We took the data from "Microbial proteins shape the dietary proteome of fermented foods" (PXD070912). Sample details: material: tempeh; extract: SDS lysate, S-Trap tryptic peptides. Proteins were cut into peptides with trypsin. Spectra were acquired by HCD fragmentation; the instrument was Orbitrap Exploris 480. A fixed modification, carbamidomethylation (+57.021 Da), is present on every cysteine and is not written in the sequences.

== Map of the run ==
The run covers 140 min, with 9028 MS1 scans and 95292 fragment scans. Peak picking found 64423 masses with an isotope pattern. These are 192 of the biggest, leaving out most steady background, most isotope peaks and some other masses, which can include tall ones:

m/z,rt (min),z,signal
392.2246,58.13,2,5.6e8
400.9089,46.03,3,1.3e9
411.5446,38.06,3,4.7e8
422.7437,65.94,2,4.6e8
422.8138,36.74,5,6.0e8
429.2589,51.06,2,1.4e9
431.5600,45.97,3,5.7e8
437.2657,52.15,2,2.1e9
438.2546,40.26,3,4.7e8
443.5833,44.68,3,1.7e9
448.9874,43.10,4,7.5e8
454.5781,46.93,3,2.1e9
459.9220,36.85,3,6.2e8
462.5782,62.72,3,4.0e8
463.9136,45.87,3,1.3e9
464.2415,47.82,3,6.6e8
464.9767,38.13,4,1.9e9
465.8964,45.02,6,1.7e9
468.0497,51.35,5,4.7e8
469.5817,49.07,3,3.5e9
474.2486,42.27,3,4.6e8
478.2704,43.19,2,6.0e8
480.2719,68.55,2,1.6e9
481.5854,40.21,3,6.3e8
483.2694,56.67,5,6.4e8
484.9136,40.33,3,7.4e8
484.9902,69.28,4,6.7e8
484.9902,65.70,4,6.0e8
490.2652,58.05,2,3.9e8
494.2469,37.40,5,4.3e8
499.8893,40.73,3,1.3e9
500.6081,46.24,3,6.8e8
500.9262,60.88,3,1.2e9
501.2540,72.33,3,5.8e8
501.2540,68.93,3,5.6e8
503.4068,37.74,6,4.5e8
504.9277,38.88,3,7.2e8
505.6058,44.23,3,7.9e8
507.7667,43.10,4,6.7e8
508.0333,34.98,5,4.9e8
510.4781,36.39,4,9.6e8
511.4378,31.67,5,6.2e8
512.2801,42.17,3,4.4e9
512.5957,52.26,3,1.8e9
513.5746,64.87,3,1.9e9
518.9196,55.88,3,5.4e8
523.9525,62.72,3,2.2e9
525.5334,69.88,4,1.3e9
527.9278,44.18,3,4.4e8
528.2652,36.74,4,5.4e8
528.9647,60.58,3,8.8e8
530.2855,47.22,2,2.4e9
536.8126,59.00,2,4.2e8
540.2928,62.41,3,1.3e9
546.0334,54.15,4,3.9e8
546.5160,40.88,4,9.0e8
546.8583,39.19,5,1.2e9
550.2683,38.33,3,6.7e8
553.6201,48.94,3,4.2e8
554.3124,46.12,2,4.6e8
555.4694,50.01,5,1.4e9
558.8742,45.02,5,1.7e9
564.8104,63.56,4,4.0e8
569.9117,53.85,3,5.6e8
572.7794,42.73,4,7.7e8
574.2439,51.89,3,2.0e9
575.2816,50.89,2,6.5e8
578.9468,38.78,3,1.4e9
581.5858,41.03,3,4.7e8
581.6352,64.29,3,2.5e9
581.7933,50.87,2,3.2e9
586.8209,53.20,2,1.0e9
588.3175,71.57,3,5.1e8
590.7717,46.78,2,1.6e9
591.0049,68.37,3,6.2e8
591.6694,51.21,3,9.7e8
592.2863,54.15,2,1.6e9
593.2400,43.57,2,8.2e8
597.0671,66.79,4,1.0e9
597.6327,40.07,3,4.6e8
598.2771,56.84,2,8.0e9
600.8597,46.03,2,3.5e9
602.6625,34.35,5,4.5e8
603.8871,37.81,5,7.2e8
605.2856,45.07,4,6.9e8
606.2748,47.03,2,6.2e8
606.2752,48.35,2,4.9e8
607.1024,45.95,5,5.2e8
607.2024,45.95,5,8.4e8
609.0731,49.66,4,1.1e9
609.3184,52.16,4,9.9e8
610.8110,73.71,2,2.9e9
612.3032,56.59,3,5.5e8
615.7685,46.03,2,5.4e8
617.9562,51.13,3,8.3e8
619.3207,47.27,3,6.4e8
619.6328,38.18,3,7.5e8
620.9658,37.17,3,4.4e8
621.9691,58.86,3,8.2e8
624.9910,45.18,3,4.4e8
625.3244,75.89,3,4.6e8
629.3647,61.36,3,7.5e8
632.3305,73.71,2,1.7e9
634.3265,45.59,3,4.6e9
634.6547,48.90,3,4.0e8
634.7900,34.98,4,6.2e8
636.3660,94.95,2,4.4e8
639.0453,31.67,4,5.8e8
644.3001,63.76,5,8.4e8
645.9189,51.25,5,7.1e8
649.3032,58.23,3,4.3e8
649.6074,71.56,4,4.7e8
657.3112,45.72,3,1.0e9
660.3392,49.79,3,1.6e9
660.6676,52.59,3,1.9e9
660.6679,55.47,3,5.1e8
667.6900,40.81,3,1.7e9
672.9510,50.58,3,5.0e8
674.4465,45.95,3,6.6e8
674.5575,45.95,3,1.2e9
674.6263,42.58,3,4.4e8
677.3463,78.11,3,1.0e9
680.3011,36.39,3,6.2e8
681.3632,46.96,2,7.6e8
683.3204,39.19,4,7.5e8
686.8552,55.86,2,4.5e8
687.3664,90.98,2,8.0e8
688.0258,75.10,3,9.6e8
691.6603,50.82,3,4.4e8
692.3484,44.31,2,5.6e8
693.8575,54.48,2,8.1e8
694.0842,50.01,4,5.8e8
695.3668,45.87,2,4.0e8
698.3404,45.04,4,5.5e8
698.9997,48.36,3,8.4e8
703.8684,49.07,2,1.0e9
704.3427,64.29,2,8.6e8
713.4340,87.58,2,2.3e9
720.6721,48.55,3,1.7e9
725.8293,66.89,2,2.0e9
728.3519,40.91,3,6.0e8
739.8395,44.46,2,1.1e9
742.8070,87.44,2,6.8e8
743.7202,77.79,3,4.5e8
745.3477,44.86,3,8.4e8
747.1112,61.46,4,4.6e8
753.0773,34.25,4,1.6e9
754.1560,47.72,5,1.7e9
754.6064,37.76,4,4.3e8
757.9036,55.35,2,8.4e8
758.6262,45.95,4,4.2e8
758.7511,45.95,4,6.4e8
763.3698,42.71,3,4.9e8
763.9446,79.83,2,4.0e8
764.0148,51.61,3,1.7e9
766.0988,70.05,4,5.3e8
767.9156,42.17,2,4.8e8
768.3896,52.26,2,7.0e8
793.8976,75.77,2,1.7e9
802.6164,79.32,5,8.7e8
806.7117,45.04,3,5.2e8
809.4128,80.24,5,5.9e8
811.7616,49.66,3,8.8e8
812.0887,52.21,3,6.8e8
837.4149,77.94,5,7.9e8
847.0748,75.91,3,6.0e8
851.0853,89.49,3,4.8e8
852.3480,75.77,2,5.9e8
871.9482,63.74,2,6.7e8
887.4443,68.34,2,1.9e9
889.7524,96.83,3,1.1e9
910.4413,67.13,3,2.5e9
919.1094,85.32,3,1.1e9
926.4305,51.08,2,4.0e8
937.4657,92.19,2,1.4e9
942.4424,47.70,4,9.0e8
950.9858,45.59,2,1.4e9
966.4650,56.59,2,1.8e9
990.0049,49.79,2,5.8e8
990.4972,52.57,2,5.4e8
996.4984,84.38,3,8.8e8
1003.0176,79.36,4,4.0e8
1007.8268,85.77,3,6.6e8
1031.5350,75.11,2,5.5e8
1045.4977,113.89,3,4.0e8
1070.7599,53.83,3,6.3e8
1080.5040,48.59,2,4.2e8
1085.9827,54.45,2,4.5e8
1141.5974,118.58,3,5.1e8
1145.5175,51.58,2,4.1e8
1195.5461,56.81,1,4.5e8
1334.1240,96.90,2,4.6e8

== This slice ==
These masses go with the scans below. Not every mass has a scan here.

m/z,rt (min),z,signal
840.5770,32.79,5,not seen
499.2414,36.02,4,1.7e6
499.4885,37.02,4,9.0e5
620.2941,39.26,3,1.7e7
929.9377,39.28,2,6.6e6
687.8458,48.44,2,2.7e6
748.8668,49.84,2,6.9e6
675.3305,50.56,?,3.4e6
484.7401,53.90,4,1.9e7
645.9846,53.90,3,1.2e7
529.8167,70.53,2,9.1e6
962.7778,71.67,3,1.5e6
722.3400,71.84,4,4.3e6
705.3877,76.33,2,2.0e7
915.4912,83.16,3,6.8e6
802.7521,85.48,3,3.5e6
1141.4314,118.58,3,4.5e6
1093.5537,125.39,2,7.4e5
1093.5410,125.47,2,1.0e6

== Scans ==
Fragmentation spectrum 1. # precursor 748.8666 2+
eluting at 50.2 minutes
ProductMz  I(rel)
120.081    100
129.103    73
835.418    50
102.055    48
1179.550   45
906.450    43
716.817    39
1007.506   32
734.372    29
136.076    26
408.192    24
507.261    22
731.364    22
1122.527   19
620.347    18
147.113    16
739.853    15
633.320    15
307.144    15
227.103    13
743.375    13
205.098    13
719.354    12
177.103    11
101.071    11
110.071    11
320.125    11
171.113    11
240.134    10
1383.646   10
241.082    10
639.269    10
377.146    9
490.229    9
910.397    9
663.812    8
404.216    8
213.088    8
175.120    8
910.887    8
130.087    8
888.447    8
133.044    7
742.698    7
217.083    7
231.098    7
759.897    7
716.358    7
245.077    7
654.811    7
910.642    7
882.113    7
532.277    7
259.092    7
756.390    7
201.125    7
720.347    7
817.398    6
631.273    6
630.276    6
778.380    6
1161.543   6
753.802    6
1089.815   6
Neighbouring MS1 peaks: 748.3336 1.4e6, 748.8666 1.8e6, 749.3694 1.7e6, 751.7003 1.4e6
Peak labels:
| m/z | ion |
|---|---|
| 101.07 | imm(Q) |
| 102.06 | imm(E) |
| 120.08 | imm(F) |
| 129.10 | y1-18 |
| 130.09 | y1-17 |
| 147.11 | y1 |
| 171.11 | b2 |
| 177.10 | int. GF-28 |
| 205.10 | int. GF |
| 217.08 | int. DT |
| 320.13 | int. FGD |
| 377.15 | int. GFGD |
| 404.22 | y3 |
| 490.23 | b5 |
| 532.28 | y4 |
| 633.32 | y5 |
| 654.81 | y12-18^2+ |
| 663.81 | y12^2+ |
| 716.36 | y6-18 |
| 734.37 | y6 |
| 739.85 | precursor-18^2+ |
| 817.40 | y7-18 |
| 835.42 | y7 |
| 888.45 | y8-18 |
| 906.45 | y8 |
| 1007.51 | y9 |
| 1122.53 | y10 |
| 1161.54 | y11-18 |
| 1179.55 | y11 |
| 1383.65 | y13 |
What it could be:
  LGFGDTATTTQQEK (confident)

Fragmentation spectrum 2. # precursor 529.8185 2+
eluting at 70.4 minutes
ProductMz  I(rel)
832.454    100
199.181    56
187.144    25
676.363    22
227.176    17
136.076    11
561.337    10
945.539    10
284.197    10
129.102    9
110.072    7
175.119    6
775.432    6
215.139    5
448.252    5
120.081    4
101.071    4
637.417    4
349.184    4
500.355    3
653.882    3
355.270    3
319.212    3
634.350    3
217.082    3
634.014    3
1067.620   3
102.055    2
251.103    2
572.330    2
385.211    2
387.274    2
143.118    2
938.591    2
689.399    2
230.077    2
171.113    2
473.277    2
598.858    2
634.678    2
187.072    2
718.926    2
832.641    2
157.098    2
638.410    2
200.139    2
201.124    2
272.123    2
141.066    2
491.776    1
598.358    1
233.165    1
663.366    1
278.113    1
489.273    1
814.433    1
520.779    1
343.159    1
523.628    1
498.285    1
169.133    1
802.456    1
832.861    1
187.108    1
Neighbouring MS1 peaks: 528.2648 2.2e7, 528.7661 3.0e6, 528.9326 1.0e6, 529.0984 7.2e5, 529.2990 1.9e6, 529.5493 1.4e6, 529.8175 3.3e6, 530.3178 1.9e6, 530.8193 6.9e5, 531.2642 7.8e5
Peak labels:
| m/z | ion |
|---|---|
| 129.10 | int. GV-28 |
| 143.12 | int. IG-28 |
| 157.10 | int. GV |
| 171.11 | int. IG |
| 175.12 | y1 |
| 187.11 | int. VS |
| 199.18 | a2 |
| 227.18 | b2 |
| 272.12 | int. GVD |
| 284.20 | b3 |
| 349.18 | y3 |
| 385.21 | int. IGVD |
| 448.25 | y4 |
| 473.28 | y9^2+ |
| 561.34 | y5 |
| 676.36 | y6 |
| 775.43 | y7 |
| 832.45 | y8 |
| 945.54 | y9 |
What it could be:
  IIGVDLVSSR (fairly confident)
Another precursor seems to contribute: TLADYNIQKESTLHLVLR/4 at m/z 529.30, with b2 215.14, y3 387.27, y4 500.36, y5 637.42, y9 1067.62

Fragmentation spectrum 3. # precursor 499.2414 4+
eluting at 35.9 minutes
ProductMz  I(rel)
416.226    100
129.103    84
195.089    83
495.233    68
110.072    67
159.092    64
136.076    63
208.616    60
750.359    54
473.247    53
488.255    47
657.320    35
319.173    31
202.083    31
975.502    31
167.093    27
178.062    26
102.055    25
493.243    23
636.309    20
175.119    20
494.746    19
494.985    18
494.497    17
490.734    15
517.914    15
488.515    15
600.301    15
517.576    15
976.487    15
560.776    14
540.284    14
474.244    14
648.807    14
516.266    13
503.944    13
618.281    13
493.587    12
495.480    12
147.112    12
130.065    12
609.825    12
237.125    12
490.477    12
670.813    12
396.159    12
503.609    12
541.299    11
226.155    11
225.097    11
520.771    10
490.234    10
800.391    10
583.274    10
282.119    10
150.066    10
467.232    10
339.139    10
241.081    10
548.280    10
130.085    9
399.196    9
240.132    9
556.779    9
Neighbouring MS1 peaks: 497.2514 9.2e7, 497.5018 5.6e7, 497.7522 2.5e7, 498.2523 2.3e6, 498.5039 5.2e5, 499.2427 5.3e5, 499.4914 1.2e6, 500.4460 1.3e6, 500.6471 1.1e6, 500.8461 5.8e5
Peak labels:
| m/z | ion |
|---|---|
| 110.07 | imm(H) |
| 136.08 | imm(Y) |
| 159.09 | imm(W) |
| 167.09 | a2 |
| 175.12 | y1 |
| 195.09 | b2 |
| 202.08 | int. SN |
| 208.62 | y4^2+ |
| 225.10 | int. HS |
| 226.16 | int. PK |
| 237.13 | y5^2+ |
| 282.12 | b3 |
| 319.17 | y3 |
| 339.14 | int. HSN |
| 396.16 | b4 |
| 399.20 | y4-17 |
| 416.23 | y4 |
| 473.25 | y5 |
| 488.26 | y9^2+ |
| 494.99 | precursor-17^4+ |
| 495.23 | b5 |
| 556.78 | y10^2+ |
| 600.30 | y11^2+ |
| 636.31 | y6 |
| 648.81 | y12-17^2+ |
| 657.32 | y12^2+ |
| 670.81 | b12-18^2+ |
| 750.36 | y7 |
| 975.50 | y9 |
What it could be:
  GHSNVWNSHPKNYGPGSR (confident)

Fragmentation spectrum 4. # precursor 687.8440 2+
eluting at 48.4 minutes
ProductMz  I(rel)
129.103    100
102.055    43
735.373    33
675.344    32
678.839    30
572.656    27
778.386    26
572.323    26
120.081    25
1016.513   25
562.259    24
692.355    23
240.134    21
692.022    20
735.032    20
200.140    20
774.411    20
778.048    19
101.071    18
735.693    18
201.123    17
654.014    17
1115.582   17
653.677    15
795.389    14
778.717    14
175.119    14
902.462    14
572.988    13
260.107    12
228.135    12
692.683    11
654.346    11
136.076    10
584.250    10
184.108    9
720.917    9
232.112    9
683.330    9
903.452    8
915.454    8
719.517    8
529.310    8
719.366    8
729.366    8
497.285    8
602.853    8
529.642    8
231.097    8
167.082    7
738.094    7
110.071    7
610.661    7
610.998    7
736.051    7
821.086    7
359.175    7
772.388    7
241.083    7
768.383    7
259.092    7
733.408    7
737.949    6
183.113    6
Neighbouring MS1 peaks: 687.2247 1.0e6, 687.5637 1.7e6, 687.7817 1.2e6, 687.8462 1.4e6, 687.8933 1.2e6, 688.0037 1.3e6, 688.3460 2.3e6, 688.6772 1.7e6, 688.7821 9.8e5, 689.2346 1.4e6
Peak labels:
| m/z | ion |
|---|---|
| 101.07 | a1 |
| 102.06 | imm(E) |
| 175.12 | y1 |
| 232.11 | a2 |
| 260.11 | b2 |
| 359.18 | b3 |
| 562.26 | y5 |
| 584.25 | b5-17 |
| 675.34 | y6 |
| 678.84 | precursor-18^2+ |
| 774.41 | y7 |
| 902.46 | y8 |
| 1016.51 | y9 |
| 1115.58 | y10 |
What it could be:
  QMVNQVISGENR (confident)

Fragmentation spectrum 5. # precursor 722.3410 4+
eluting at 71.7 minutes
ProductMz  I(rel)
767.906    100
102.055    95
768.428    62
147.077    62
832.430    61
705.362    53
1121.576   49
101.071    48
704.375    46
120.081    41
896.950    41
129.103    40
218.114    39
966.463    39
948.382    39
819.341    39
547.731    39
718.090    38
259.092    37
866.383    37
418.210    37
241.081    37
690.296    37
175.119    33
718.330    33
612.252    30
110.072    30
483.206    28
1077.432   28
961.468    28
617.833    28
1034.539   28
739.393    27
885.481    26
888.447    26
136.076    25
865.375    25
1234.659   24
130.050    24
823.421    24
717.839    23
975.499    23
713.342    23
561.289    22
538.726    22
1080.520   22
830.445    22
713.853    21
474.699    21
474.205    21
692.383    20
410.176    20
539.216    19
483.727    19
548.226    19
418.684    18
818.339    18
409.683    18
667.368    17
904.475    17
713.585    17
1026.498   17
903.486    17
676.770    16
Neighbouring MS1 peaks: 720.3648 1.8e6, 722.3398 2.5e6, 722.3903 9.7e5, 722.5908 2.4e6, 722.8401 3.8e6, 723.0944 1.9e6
Peak labels:
| m/z | ion |
|---|---|
| 101.07 | a1 |
| 102.06 | imm(E) |
| 110.07 | imm(H) |
| 120.08 | imm(F) |
| 130.05 | y1-17 |
| 147.08 | y1 |
| 218.11 | y2 |
| 241.08 | int. EE-18 |
| 259.09 | int. EE |
| 409.68 | b7-18^2+ |
| 410.18 | b7-17^2+ |
| 418.68 | b7^2+ |
| 474.21 | b8-18^2+ |
| 474.70 | b8-17^2+ |
| 483.21 | b8^2+ |
| 538.73 | b9-18^2+ |
| 539.22 | b9-17^2+ |
| 547.73 | b9^2+ |
| 561.29 | y10^2+ |
| 612.25 | b10^2+ |
| 617.83 | y11^2+ |
| 667.37 | y12^2+ |
| 676.77 | b11^2+ |
| 690.30 | b6-17 |
| 717.84 | precursor-18^4+ |
| 718.09 | precursor-17^4+ |
| 739.39 | y14^2+ |
| 767.91 | y15^2+ |
| 819.34 | b7-17 |
| 823.42 | y16-18^2+ |
| 830.45 | y7 |
| 832.43 | y16^2+ |
| 888.45 | y17-17^2+ |
| 896.95 | y17^2+ |
| 948.38 | b8-17 |
| 961.47 | y18^2+ |
| 1034.54 | y9 |
| 1077.43 | b9-17 |
| 1121.58 | y10 |
| 1234.66 | y11 |
What it could be:
  QGQHQQEEEEEGGSVLSGFSKHFLAQ (confident)

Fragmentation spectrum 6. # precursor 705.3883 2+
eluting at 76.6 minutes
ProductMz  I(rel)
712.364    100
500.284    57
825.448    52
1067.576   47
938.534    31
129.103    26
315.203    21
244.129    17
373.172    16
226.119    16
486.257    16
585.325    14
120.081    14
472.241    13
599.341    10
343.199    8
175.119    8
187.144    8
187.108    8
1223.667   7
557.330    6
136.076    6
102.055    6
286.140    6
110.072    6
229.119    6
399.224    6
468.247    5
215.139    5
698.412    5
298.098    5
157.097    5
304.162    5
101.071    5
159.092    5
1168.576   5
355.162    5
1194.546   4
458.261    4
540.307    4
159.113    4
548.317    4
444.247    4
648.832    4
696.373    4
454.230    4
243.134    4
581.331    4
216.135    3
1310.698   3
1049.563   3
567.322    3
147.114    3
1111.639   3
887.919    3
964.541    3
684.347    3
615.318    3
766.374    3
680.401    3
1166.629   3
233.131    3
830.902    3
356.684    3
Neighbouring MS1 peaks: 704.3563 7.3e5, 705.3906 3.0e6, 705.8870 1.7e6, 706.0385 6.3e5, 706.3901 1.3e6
Peak labels:
| m/z | ion |
|---|---|
| 102.06 | imm(E) |
| 129.10 | int. GV-28 |
| 157.10 | int. GV |
| 159.11 | a2 |
| 175.12 | y1 |
| 187.11 | b2 |
| 215.14 | int. EI-28 |
| 216.14 | a3 |
| 226.12 | b3-18 |
| 229.12 | int. VE |
| 243.13 | int. EI |
| 244.13 | b3 |
| 286.14 | int. GVE |
| 304.16 | y2 |
| 315.20 | a4 |
| 343.20 | b4 |
| 356.68 | y6^2+ |
| 373.17 | int. SGVE |
| 399.22 | int. GVEI |
| 444.25 | a5 |
| 454.23 | b5-18 |
| 472.24 | b5 |
| 500.28 | y4 |
| 557.33 | a6 |
| 585.33 | b6 |
| 680.40 | b7-18 |
| 698.41 | b7 |
| 712.36 | y6 |
| 825.45 | y7 |
| 938.53 | y8 |
| 1049.56 | y9-18 |
| 1067.58 | y9 |
| 1223.67 | y11 |
| 1310.70 | y12 |
What it could be:
  VSGVEILPDPVER (confident)

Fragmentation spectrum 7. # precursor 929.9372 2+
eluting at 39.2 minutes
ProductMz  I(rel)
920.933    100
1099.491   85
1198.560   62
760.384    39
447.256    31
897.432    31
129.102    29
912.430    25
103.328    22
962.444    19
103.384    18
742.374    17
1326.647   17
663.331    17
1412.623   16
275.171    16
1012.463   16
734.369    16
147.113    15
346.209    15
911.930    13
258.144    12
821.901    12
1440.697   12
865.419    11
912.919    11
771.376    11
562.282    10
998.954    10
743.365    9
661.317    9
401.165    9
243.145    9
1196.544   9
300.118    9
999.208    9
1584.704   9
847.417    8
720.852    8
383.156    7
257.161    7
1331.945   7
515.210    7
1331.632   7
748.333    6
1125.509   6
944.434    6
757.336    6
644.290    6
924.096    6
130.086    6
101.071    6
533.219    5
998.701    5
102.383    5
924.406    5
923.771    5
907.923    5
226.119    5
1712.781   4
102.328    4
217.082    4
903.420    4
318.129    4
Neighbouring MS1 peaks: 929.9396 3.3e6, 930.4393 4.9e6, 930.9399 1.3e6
Peak labels:
| m/z | ion |
|---|---|
| 101.07 | imm(Q) |
| 129.10 | y1-18 |
| 130.09 | y1-17 |
| 147.11 | y1 |
| 217.08 | b2 |
| 243.15 | int. NK |
| 257.16 | y2-18 |
| 258.14 | y2-17 |
| 275.17 | y2 |
| 300.12 | b3-18 |
| 318.13 | b3 |
| 346.21 | y3 |
| 401.17 | b4-18 |
| 447.26 | y4 |
| 515.21 | b5-18 |
| 533.22 | b5 |
| 562.28 | y5 |
| 644.29 | b6-17 |
| 661.32 | b6 |
| 663.33 | y6 |
| 720.85 | y13^2+ |
| 734.37 | y7 |
| 742.37 | b7-18 |
| 743.37 | b7-17 |
| 748.33 | b14-18^2+ |
| 757.34 | b14^2+ |
| 760.38 | b7 |
| 771.38 | y14^2+ |
| 821.90 | y15^2+ |
| 847.42 | b8 |
| 865.42 | y16^2+ |
| 897.43 | y8 |
| 920.93 | precursor-18^2+ |
| 944.43 | b9-18 |
| 962.44 | b9 |
| 1012.46 | y9 |
| 1099.49 | y10 |
| 1125.51 | b10 |
| 1196.54 | b11 |
| 1198.56 | y11 |
| 1326.65 | y12 |
| 1412.62 | b13 |
| 1440.70 | y13 |
| 1584.70 | b15 |
What it could be:
  ESTTNKVSDYATDTAQK (confident)

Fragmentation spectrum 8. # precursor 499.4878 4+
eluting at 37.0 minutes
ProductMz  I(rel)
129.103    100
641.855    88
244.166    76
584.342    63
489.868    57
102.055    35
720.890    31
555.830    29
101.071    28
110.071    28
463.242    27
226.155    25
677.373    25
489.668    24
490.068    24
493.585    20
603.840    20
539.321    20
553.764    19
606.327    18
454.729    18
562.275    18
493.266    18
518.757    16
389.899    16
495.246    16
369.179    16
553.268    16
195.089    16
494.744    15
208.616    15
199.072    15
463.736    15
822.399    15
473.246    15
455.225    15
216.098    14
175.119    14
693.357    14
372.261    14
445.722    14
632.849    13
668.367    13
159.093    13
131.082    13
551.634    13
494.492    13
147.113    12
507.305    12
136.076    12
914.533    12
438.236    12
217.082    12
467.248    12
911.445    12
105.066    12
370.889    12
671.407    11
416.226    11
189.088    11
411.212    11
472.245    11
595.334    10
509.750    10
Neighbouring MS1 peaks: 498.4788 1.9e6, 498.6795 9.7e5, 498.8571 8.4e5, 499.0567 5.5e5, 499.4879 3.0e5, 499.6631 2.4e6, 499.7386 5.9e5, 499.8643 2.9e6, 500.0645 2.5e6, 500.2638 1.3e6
Peak labels:
| m/z | ion |
|---|---|
| 110.07 | imm(H) |
| 136.08 | imm(Y) |
| 159.09 | imm(W) |
| 175.12 | y1 |
| 195.09 | b2 |
| 208.62 | y4^2+ |
| 416.23 | y4 |
| 473.25 | y5 |
What it could be:
  GHSN(deam)VWNSHPKNYGPGSR (doubtful)
  GHSNVWN(deam)SHPKNYGPGSR (doubtful)
  GHSNVWNSHPKN(deam)YGPGSR (doubtful)
Same sequence; the site is what is uncertain.

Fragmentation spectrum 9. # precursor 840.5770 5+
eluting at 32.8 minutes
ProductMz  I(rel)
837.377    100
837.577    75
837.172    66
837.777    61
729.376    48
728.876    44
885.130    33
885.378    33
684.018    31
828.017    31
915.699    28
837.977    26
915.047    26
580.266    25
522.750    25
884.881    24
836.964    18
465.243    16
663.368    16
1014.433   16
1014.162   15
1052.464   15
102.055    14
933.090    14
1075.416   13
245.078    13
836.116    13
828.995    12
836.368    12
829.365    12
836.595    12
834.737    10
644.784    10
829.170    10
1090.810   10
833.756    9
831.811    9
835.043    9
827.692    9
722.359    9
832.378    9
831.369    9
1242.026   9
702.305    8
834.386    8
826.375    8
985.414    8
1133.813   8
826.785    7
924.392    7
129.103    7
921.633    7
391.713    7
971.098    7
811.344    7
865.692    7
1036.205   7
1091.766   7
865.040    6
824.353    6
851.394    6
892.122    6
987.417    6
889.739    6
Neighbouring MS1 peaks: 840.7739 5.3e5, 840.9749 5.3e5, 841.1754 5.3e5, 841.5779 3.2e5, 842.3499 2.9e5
Peak labels:
| m/z | ion |
|---|---|
| 102.06 | imm(E) |
| 391.71 | b7-18^2+ |
| 465.24 | b8^2+ |
| 522.75 | b9^2+ |
| 580.27 | b10^2+ |
| 644.78 | b11^2+ |
| 663.37 | b6 |
| 684.02 | y17^3+ |
| 702.31 | b12^2+ |
| 722.36 | y18^3+ |
| 728.88 | y12^2+ |
| 729.38 | y12^2+ iso1 |
| 836.96 | precursor-18^5+ |
| 837.17 | precursor-17^5+ |
| 837.38 | precursor-17^5+ iso1 |
| 837.58 | precursor-17^5+ iso2 |
| 837.78 | precursor-17^5+ iso3 |
| 851.39 | y21^3+ |
| 889.74 | y22^3+ |
| 915.05 | b23^3+ |
| 971.10 | y24^3+ |
| 1052.46 | y26^3+ |
| 1075.42 | b18^2+ |
| 1090.81 | y27^3+ |
| 1133.81 | y28^3+ |
What it could be:
  RPSHGKHEDDEDEDEEEDQPRPDHPPQRPSRPEQQ (fairly confident)

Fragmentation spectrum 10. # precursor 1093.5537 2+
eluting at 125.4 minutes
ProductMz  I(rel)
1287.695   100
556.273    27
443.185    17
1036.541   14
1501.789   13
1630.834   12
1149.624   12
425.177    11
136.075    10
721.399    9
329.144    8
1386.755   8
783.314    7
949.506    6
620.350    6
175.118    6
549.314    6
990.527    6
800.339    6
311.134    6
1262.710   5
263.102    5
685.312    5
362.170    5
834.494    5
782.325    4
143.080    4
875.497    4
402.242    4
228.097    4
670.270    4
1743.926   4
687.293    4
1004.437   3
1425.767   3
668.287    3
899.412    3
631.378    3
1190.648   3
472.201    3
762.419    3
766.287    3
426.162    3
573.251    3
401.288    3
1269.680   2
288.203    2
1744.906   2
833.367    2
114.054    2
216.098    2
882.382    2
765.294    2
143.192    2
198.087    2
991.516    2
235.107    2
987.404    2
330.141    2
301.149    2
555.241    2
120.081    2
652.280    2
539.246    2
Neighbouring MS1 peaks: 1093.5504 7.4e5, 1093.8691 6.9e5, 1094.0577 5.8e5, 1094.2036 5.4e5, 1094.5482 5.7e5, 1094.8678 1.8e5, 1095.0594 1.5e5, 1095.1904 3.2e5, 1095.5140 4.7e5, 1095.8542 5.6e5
Peak labels:
| m/z | ion |
|---|---|
| 114.05 | b1 |
| 175.12 | y1 |
| 198.09 | int. NT-18 |
| 216.10 | int. NT |
| 228.10 | b2 |
| 288.20 | y2 |
| 301.15 | a3 |
| 311.13 | b3-18 |
| 329.14 | b3 |
| 330.14 | int. NTN |
| 401.29 | y3 |
| 425.18 | b4-18 |
| 426.16 | b4-17 |
| 443.19 | b4 |
| 472.20 | int. NLED |
| 539.25 | b5-17 |
| 556.27 | b5 |
| 631.38 | y5 |
| 668.29 | b6-17 |
| 685.31 | b6 |
| 762.42 | y6 |
| 782.33 | b7-18 |
| 783.31 | b7-17 |
| 800.34 | b7 |
| 875.50 | y7 |
| 882.38 | b8-17 |
| 899.41 | b8 |
| 990.53 | y8 |
| 1190.65 | y10 |
| 1269.68 | y11-18 |
| 1287.70 | y11 |
| 1386.76 | y12 |
| 1501.79 | y13 |
| 1630.83 | y14 |
| 1743.93 | y15 |
What it could be:
  (ac)-ANTNLEDVPSLDLMTELLR (confident)

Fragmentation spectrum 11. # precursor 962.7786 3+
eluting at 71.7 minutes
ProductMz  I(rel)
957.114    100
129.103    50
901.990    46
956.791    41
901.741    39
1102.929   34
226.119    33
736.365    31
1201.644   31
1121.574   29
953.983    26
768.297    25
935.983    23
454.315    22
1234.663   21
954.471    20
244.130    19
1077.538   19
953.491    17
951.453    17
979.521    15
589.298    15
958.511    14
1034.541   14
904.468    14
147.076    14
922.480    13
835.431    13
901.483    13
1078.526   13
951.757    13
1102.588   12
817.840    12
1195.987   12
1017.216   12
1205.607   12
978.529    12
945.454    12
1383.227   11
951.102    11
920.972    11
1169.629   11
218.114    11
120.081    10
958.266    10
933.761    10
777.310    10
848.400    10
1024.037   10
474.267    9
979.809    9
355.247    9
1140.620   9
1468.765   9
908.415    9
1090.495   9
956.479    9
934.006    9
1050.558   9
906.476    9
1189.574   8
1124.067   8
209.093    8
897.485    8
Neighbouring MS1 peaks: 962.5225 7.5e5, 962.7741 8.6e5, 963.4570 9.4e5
The same neutral mass as scan 5, at another charge and at about the same time. Recurring here: scan 5's y1, y2, y9, y10 and y11.
Peak labels:
| m/z | ion |
|---|---|
| 120.08 | imm(F) |
| 147.08 | y1 |
| 218.11 | y2 |
| 226.12 | int. GSV-18 |
| 244.13 | int. GSV |
| 768.30 | b14-18^2+ |
| 777.31 | b14^2+ |
| 817.84 | b15-18^2+ |
| 957.11 | precursor-17^3+ |
| 1034.54 | y9 |
| 1121.57 | y10 |
| 1234.66 | y11 |
What it could be:
  QGQHQQEEEEEGGSVLSGFSKHFLAQ (fairly confident)

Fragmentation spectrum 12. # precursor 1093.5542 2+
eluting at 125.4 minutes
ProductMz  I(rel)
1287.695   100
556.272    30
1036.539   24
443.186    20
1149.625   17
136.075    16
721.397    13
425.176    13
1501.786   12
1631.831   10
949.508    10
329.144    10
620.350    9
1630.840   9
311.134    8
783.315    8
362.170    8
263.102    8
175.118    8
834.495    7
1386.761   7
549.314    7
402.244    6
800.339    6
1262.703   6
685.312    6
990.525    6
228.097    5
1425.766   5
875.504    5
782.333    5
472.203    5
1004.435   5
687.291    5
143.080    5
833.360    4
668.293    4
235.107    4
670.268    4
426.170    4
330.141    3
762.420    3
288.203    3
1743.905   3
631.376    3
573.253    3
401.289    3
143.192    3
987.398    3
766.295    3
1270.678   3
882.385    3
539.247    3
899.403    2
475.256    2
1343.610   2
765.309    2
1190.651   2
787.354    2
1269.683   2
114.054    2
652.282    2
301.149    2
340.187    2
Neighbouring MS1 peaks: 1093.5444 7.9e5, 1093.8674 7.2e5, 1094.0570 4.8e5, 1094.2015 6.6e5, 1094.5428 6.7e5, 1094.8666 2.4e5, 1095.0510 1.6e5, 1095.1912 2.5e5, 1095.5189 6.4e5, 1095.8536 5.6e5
Same precursor as scan 10 and at about the same time. Recurring here: that scan's y7, y8, y10, y11, y12, y13, y14 and y15.
Peak labels:
| m/z | ion |
|---|---|
| 114.05 | b1 |
| 175.12 | y1 |
| 228.10 | b2 |
| 288.20 | y2 |
| 301.15 | a3 |
| 311.13 | b3-18 |
| 329.14 | b3 |
| 330.14 | int. NTN |
| 401.29 | y3 |
| 425.18 | b4-18 |
| 443.19 | b4 |
| 472.20 | int. NLED |
| 539.25 | b5-17 |
| 556.27 | b5 |
| 631.38 | y5 |
| 668.29 | b6-17 |
| 685.31 | b6 |
| 762.42 | y6 |
| 782.33 | b7-18 |
| 783.32 | b7-17 |
| 800.34 | b7 |
| 875.50 | y7 |
| 882.39 | b8-17 |
| 899.40 | b8 |
| 990.53 | y8 |
| 1190.65 | y10 |
| 1269.68 | y11-18 |
| 1270.68 | y11-17 |
| 1287.70 | y11 |
| 1386.76 | y12 |
| 1501.79 | y13 |
| 1630.84 | y14 |
| 1631.83 | y14 iso1 |
| 1743.91 | y15 |
What it could be:
  (ac)-ANTNLEDVPSLDLMTELLR (confident)

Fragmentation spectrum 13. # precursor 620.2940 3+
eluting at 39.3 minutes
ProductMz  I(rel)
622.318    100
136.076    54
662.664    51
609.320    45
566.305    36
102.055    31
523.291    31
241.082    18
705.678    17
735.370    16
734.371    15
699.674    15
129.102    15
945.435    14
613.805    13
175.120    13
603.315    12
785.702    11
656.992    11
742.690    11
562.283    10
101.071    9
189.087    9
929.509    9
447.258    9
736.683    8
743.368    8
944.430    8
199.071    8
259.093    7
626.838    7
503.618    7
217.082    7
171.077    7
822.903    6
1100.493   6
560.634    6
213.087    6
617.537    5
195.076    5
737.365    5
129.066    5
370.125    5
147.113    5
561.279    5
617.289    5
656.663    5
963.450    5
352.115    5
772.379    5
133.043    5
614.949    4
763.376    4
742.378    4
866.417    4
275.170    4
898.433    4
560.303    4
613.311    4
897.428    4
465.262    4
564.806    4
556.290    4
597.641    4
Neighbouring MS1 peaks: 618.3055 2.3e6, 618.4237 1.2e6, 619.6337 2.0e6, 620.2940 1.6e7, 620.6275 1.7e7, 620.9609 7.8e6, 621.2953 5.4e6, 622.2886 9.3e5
The same neutral mass as scan 7, at another charge and at about the same time. Recurring here: that scan's b2, y1, y2, y4, y5, y7 and y8.
Peak labels:
| m/z | ion |
|---|---|
| 101.07 | imm(Q) |
| 102.06 | a1 |
| 129.10 | y1-18 |
| 136.08 | imm(Y) |
| 147.11 | y1 |
| 189.09 | a2 |
| 199.07 | b2-18 |
| 217.08 | b2 |
| 275.17 | y2 |
| 447.26 | y4 |
| 562.28 | y5 |
| 734.37 | y7 |
| 742.38 | b7-18 |
| 743.37 | b7-17 |
| 897.43 | y8 |
| 898.43 | y8 iso1 |
| 944.43 | b9-18 |
What it could be:
  ESTTNKVSDYATDTAQK (fairly confident)

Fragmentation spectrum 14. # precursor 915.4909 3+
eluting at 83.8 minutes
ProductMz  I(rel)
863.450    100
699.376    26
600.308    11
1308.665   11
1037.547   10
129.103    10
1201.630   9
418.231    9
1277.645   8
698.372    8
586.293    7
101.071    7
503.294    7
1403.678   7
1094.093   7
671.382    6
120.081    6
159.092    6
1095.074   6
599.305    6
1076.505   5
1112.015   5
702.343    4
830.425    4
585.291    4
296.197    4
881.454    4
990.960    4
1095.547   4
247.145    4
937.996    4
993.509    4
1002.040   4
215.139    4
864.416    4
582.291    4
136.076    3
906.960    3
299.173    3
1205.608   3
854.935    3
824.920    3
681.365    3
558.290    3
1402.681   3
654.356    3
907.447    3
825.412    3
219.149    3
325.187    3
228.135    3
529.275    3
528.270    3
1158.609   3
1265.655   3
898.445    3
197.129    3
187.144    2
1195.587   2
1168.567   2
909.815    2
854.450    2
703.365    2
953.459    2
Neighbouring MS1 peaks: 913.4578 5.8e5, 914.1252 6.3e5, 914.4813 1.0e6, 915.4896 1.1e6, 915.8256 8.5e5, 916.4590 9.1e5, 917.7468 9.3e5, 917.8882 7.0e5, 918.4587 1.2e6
Peak labels:
| m/z | ion |
|---|---|
| 101.07 | imm(Q) |
| 129.10 | y1-18 |
| 136.08 | imm(Y) |
| 187.14 | a2 |
| 197.13 | b2-18 |
| 215.14 | b2 |
| 325.19 | b3-18 |
| 558.29 | b5 |
| 582.29 | y10-17^2+ |
| 654.36 | b6-17 |
| 671.38 | b6 |
| 703.37 | y12^2+ |
| 824.92 | y14^2+ |
| 881.45 | y15^2+ |
| 909.82 | precursor-17^3+ |
| 938.00 | y16^2+ |
| 953.46 | y8 |
| 993.51 | y17-17^2+ |
| 1002.04 | y17^2+ |
| 1037.55 | y18^2+ |
| 1094.09 | y19^2+ |
| 1201.63 | y21^2+ |
| 1265.66 | y22^2+ |
| 1277.65 | y11 |
What it could be:
  LTQSQLAQIINEKPQVIQEYESGK (tentative)
  LTQSQLAQLINEKPQVIQEYESGK (tentative)
These differ only by I and L, which have the same mass.

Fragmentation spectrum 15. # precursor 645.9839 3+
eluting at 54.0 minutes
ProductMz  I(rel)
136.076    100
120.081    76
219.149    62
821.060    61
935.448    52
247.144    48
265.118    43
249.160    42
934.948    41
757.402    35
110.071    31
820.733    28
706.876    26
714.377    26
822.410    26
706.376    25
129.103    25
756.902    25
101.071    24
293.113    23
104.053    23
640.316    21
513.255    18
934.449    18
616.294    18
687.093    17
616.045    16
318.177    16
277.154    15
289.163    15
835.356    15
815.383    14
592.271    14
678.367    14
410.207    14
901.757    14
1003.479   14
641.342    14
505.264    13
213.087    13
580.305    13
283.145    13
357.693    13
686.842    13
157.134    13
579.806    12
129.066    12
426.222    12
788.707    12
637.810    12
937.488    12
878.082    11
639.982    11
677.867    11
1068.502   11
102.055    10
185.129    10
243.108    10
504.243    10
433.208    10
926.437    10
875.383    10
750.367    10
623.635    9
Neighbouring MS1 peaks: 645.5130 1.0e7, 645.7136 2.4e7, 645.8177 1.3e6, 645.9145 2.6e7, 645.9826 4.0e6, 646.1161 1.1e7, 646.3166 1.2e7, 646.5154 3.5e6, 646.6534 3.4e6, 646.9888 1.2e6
Peak labels:
| m/z | ion |
|---|---|
| 102.06 | a1 |
| 104.05 | imm(M) |
| 110.07 | imm(H) |
| 129.10 | y1-18 |
| 136.08 | imm(Y) |
| 265.12 | a2 |
| 293.11 | b2 |
| 318.18 | y4 |
| 357.69 | y8^2+ |
| 426.22 | y9^2+ |
| 433.21 | y5 |
| 504.24 | y6 |
| 579.81 | y12^2+ |
| 580.31 | y12^2+ iso1 |
| 639.98 | precursor-18^3+ |
| 640.32 | precursor-17^3+ |
| 677.87 | y14^2+ |
| 678.37 | y14^2+ iso1 |
| 706.38 | y15^2+ |
| 706.88 | y15^2+ iso1 |
| 714.38 | y8 |
| 756.90 | y16^2+ |
| 757.40 | y16^2+ iso1 |
| 822.41 | y17^2+ |
What it could be:
  EYMTGPVHGIHPLAN(deam)GGGK (confident)

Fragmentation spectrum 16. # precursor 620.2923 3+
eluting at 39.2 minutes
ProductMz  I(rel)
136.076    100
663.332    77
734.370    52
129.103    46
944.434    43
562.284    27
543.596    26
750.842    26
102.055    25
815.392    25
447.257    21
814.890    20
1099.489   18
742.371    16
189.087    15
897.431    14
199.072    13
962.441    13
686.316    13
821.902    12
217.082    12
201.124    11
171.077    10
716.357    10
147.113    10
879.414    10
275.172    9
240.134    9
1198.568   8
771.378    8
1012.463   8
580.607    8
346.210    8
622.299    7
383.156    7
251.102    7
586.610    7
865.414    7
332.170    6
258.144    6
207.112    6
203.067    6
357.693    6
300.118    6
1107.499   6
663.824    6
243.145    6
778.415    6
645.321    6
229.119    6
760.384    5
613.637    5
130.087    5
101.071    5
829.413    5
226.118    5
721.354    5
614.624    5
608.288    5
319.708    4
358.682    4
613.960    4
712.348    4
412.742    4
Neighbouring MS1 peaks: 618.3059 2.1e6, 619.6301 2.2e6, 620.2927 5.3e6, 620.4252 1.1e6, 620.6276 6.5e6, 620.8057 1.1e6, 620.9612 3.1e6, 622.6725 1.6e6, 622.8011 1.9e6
Same neutral mass as scan 7, in a different charge state and at about the same time. Shared peaks include that scan's y7, y8, y9, y10, y11, y14^2+, y15^2+ and y16^2+.
Peak labels:
| m/z | ion |
|---|---|
| 101.07 | imm(Q) |
| 102.06 | a1 |
| 129.10 | y1-18 |
| 130.09 | y1-17 |
| 136.08 | imm(Y) |
| 147.11 | y1 |
| 189.09 | a2 |
| 199.07 | b2-18 |
| 203.07 | int. SD |
| 217.08 | b2 |
| 243.15 | int. NK |
| 258.14 | y2-17 |
| 275.17 | y2 |
| 300.12 | b3-18 |
| 332.17 | y6^2+ |
| 346.21 | y3 |
| 358.68 | y7-18^2+ |
| 447.26 | y4 |
| 562.28 | y5 |
| 614.62 | precursor-17^3+ |
| 645.32 | y6-18 |
| 663.33 | y6 |
| 663.82 | y12^2+ |
| 712.35 | y13-17^2+ |
| 716.36 | y7-18 |
| 734.37 | y7 |
| 742.37 | b7-18 |
| 760.38 | b7 |
| 771.38 | y14^2+ |
| 821.90 | y15^2+ |
| 829.41 | b8-18 |
| 865.41 | y16^2+ |
| 879.41 | y8-18 |
| 897.43 | y8 |
| 944.43 | b9-18 |
| 962.44 | b9 |
| 1012.46 | y9 |
| 1099.49 | y10 |
| 1107.50 | b10-18 |
| 1198.57 | y11 |
What it could be:
  ESTTNKVSDYATDTAQK (confident)

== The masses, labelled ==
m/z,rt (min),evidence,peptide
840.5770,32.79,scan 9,RPSHGKHEDDEDEDEEEDQPRPDHPPQRPSRPEQQ
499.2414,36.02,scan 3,GHSNVWNSHPKNYGPGSR
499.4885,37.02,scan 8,GHSN(deam)VWNSHPKNYGPGSR (only a guess)
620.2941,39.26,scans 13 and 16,ESTTNKVSDYATDTAQK
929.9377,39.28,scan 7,ESTTNKVSDYATDTAQK
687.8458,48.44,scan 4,QMVNQVISGENR
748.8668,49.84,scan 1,LGFGDTATTTQQEK
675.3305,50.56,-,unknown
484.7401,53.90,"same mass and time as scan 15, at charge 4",EYMTGPVHGIHPLAN(deam)GGGK
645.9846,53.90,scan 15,EYMTGPVHGIHPLAN(deam)GGGK
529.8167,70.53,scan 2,IIGVDLVSSR
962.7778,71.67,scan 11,QGQHQQEEEEEGGSVLSGFSKHFLAQ
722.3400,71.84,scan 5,QGQHQQEEEEEGGSVLSGFSKHFLAQ
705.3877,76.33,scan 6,VSGVEILPDPVER
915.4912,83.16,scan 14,LTQSQLAQIINEKPQVIQEYESGK (I or L uncertain)
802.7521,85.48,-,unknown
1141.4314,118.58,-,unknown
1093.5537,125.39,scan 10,(ac)-ANTNLEDVPSLDLMTELLR
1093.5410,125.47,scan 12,(ac)-ANTNLEDVPSLDLMTELLR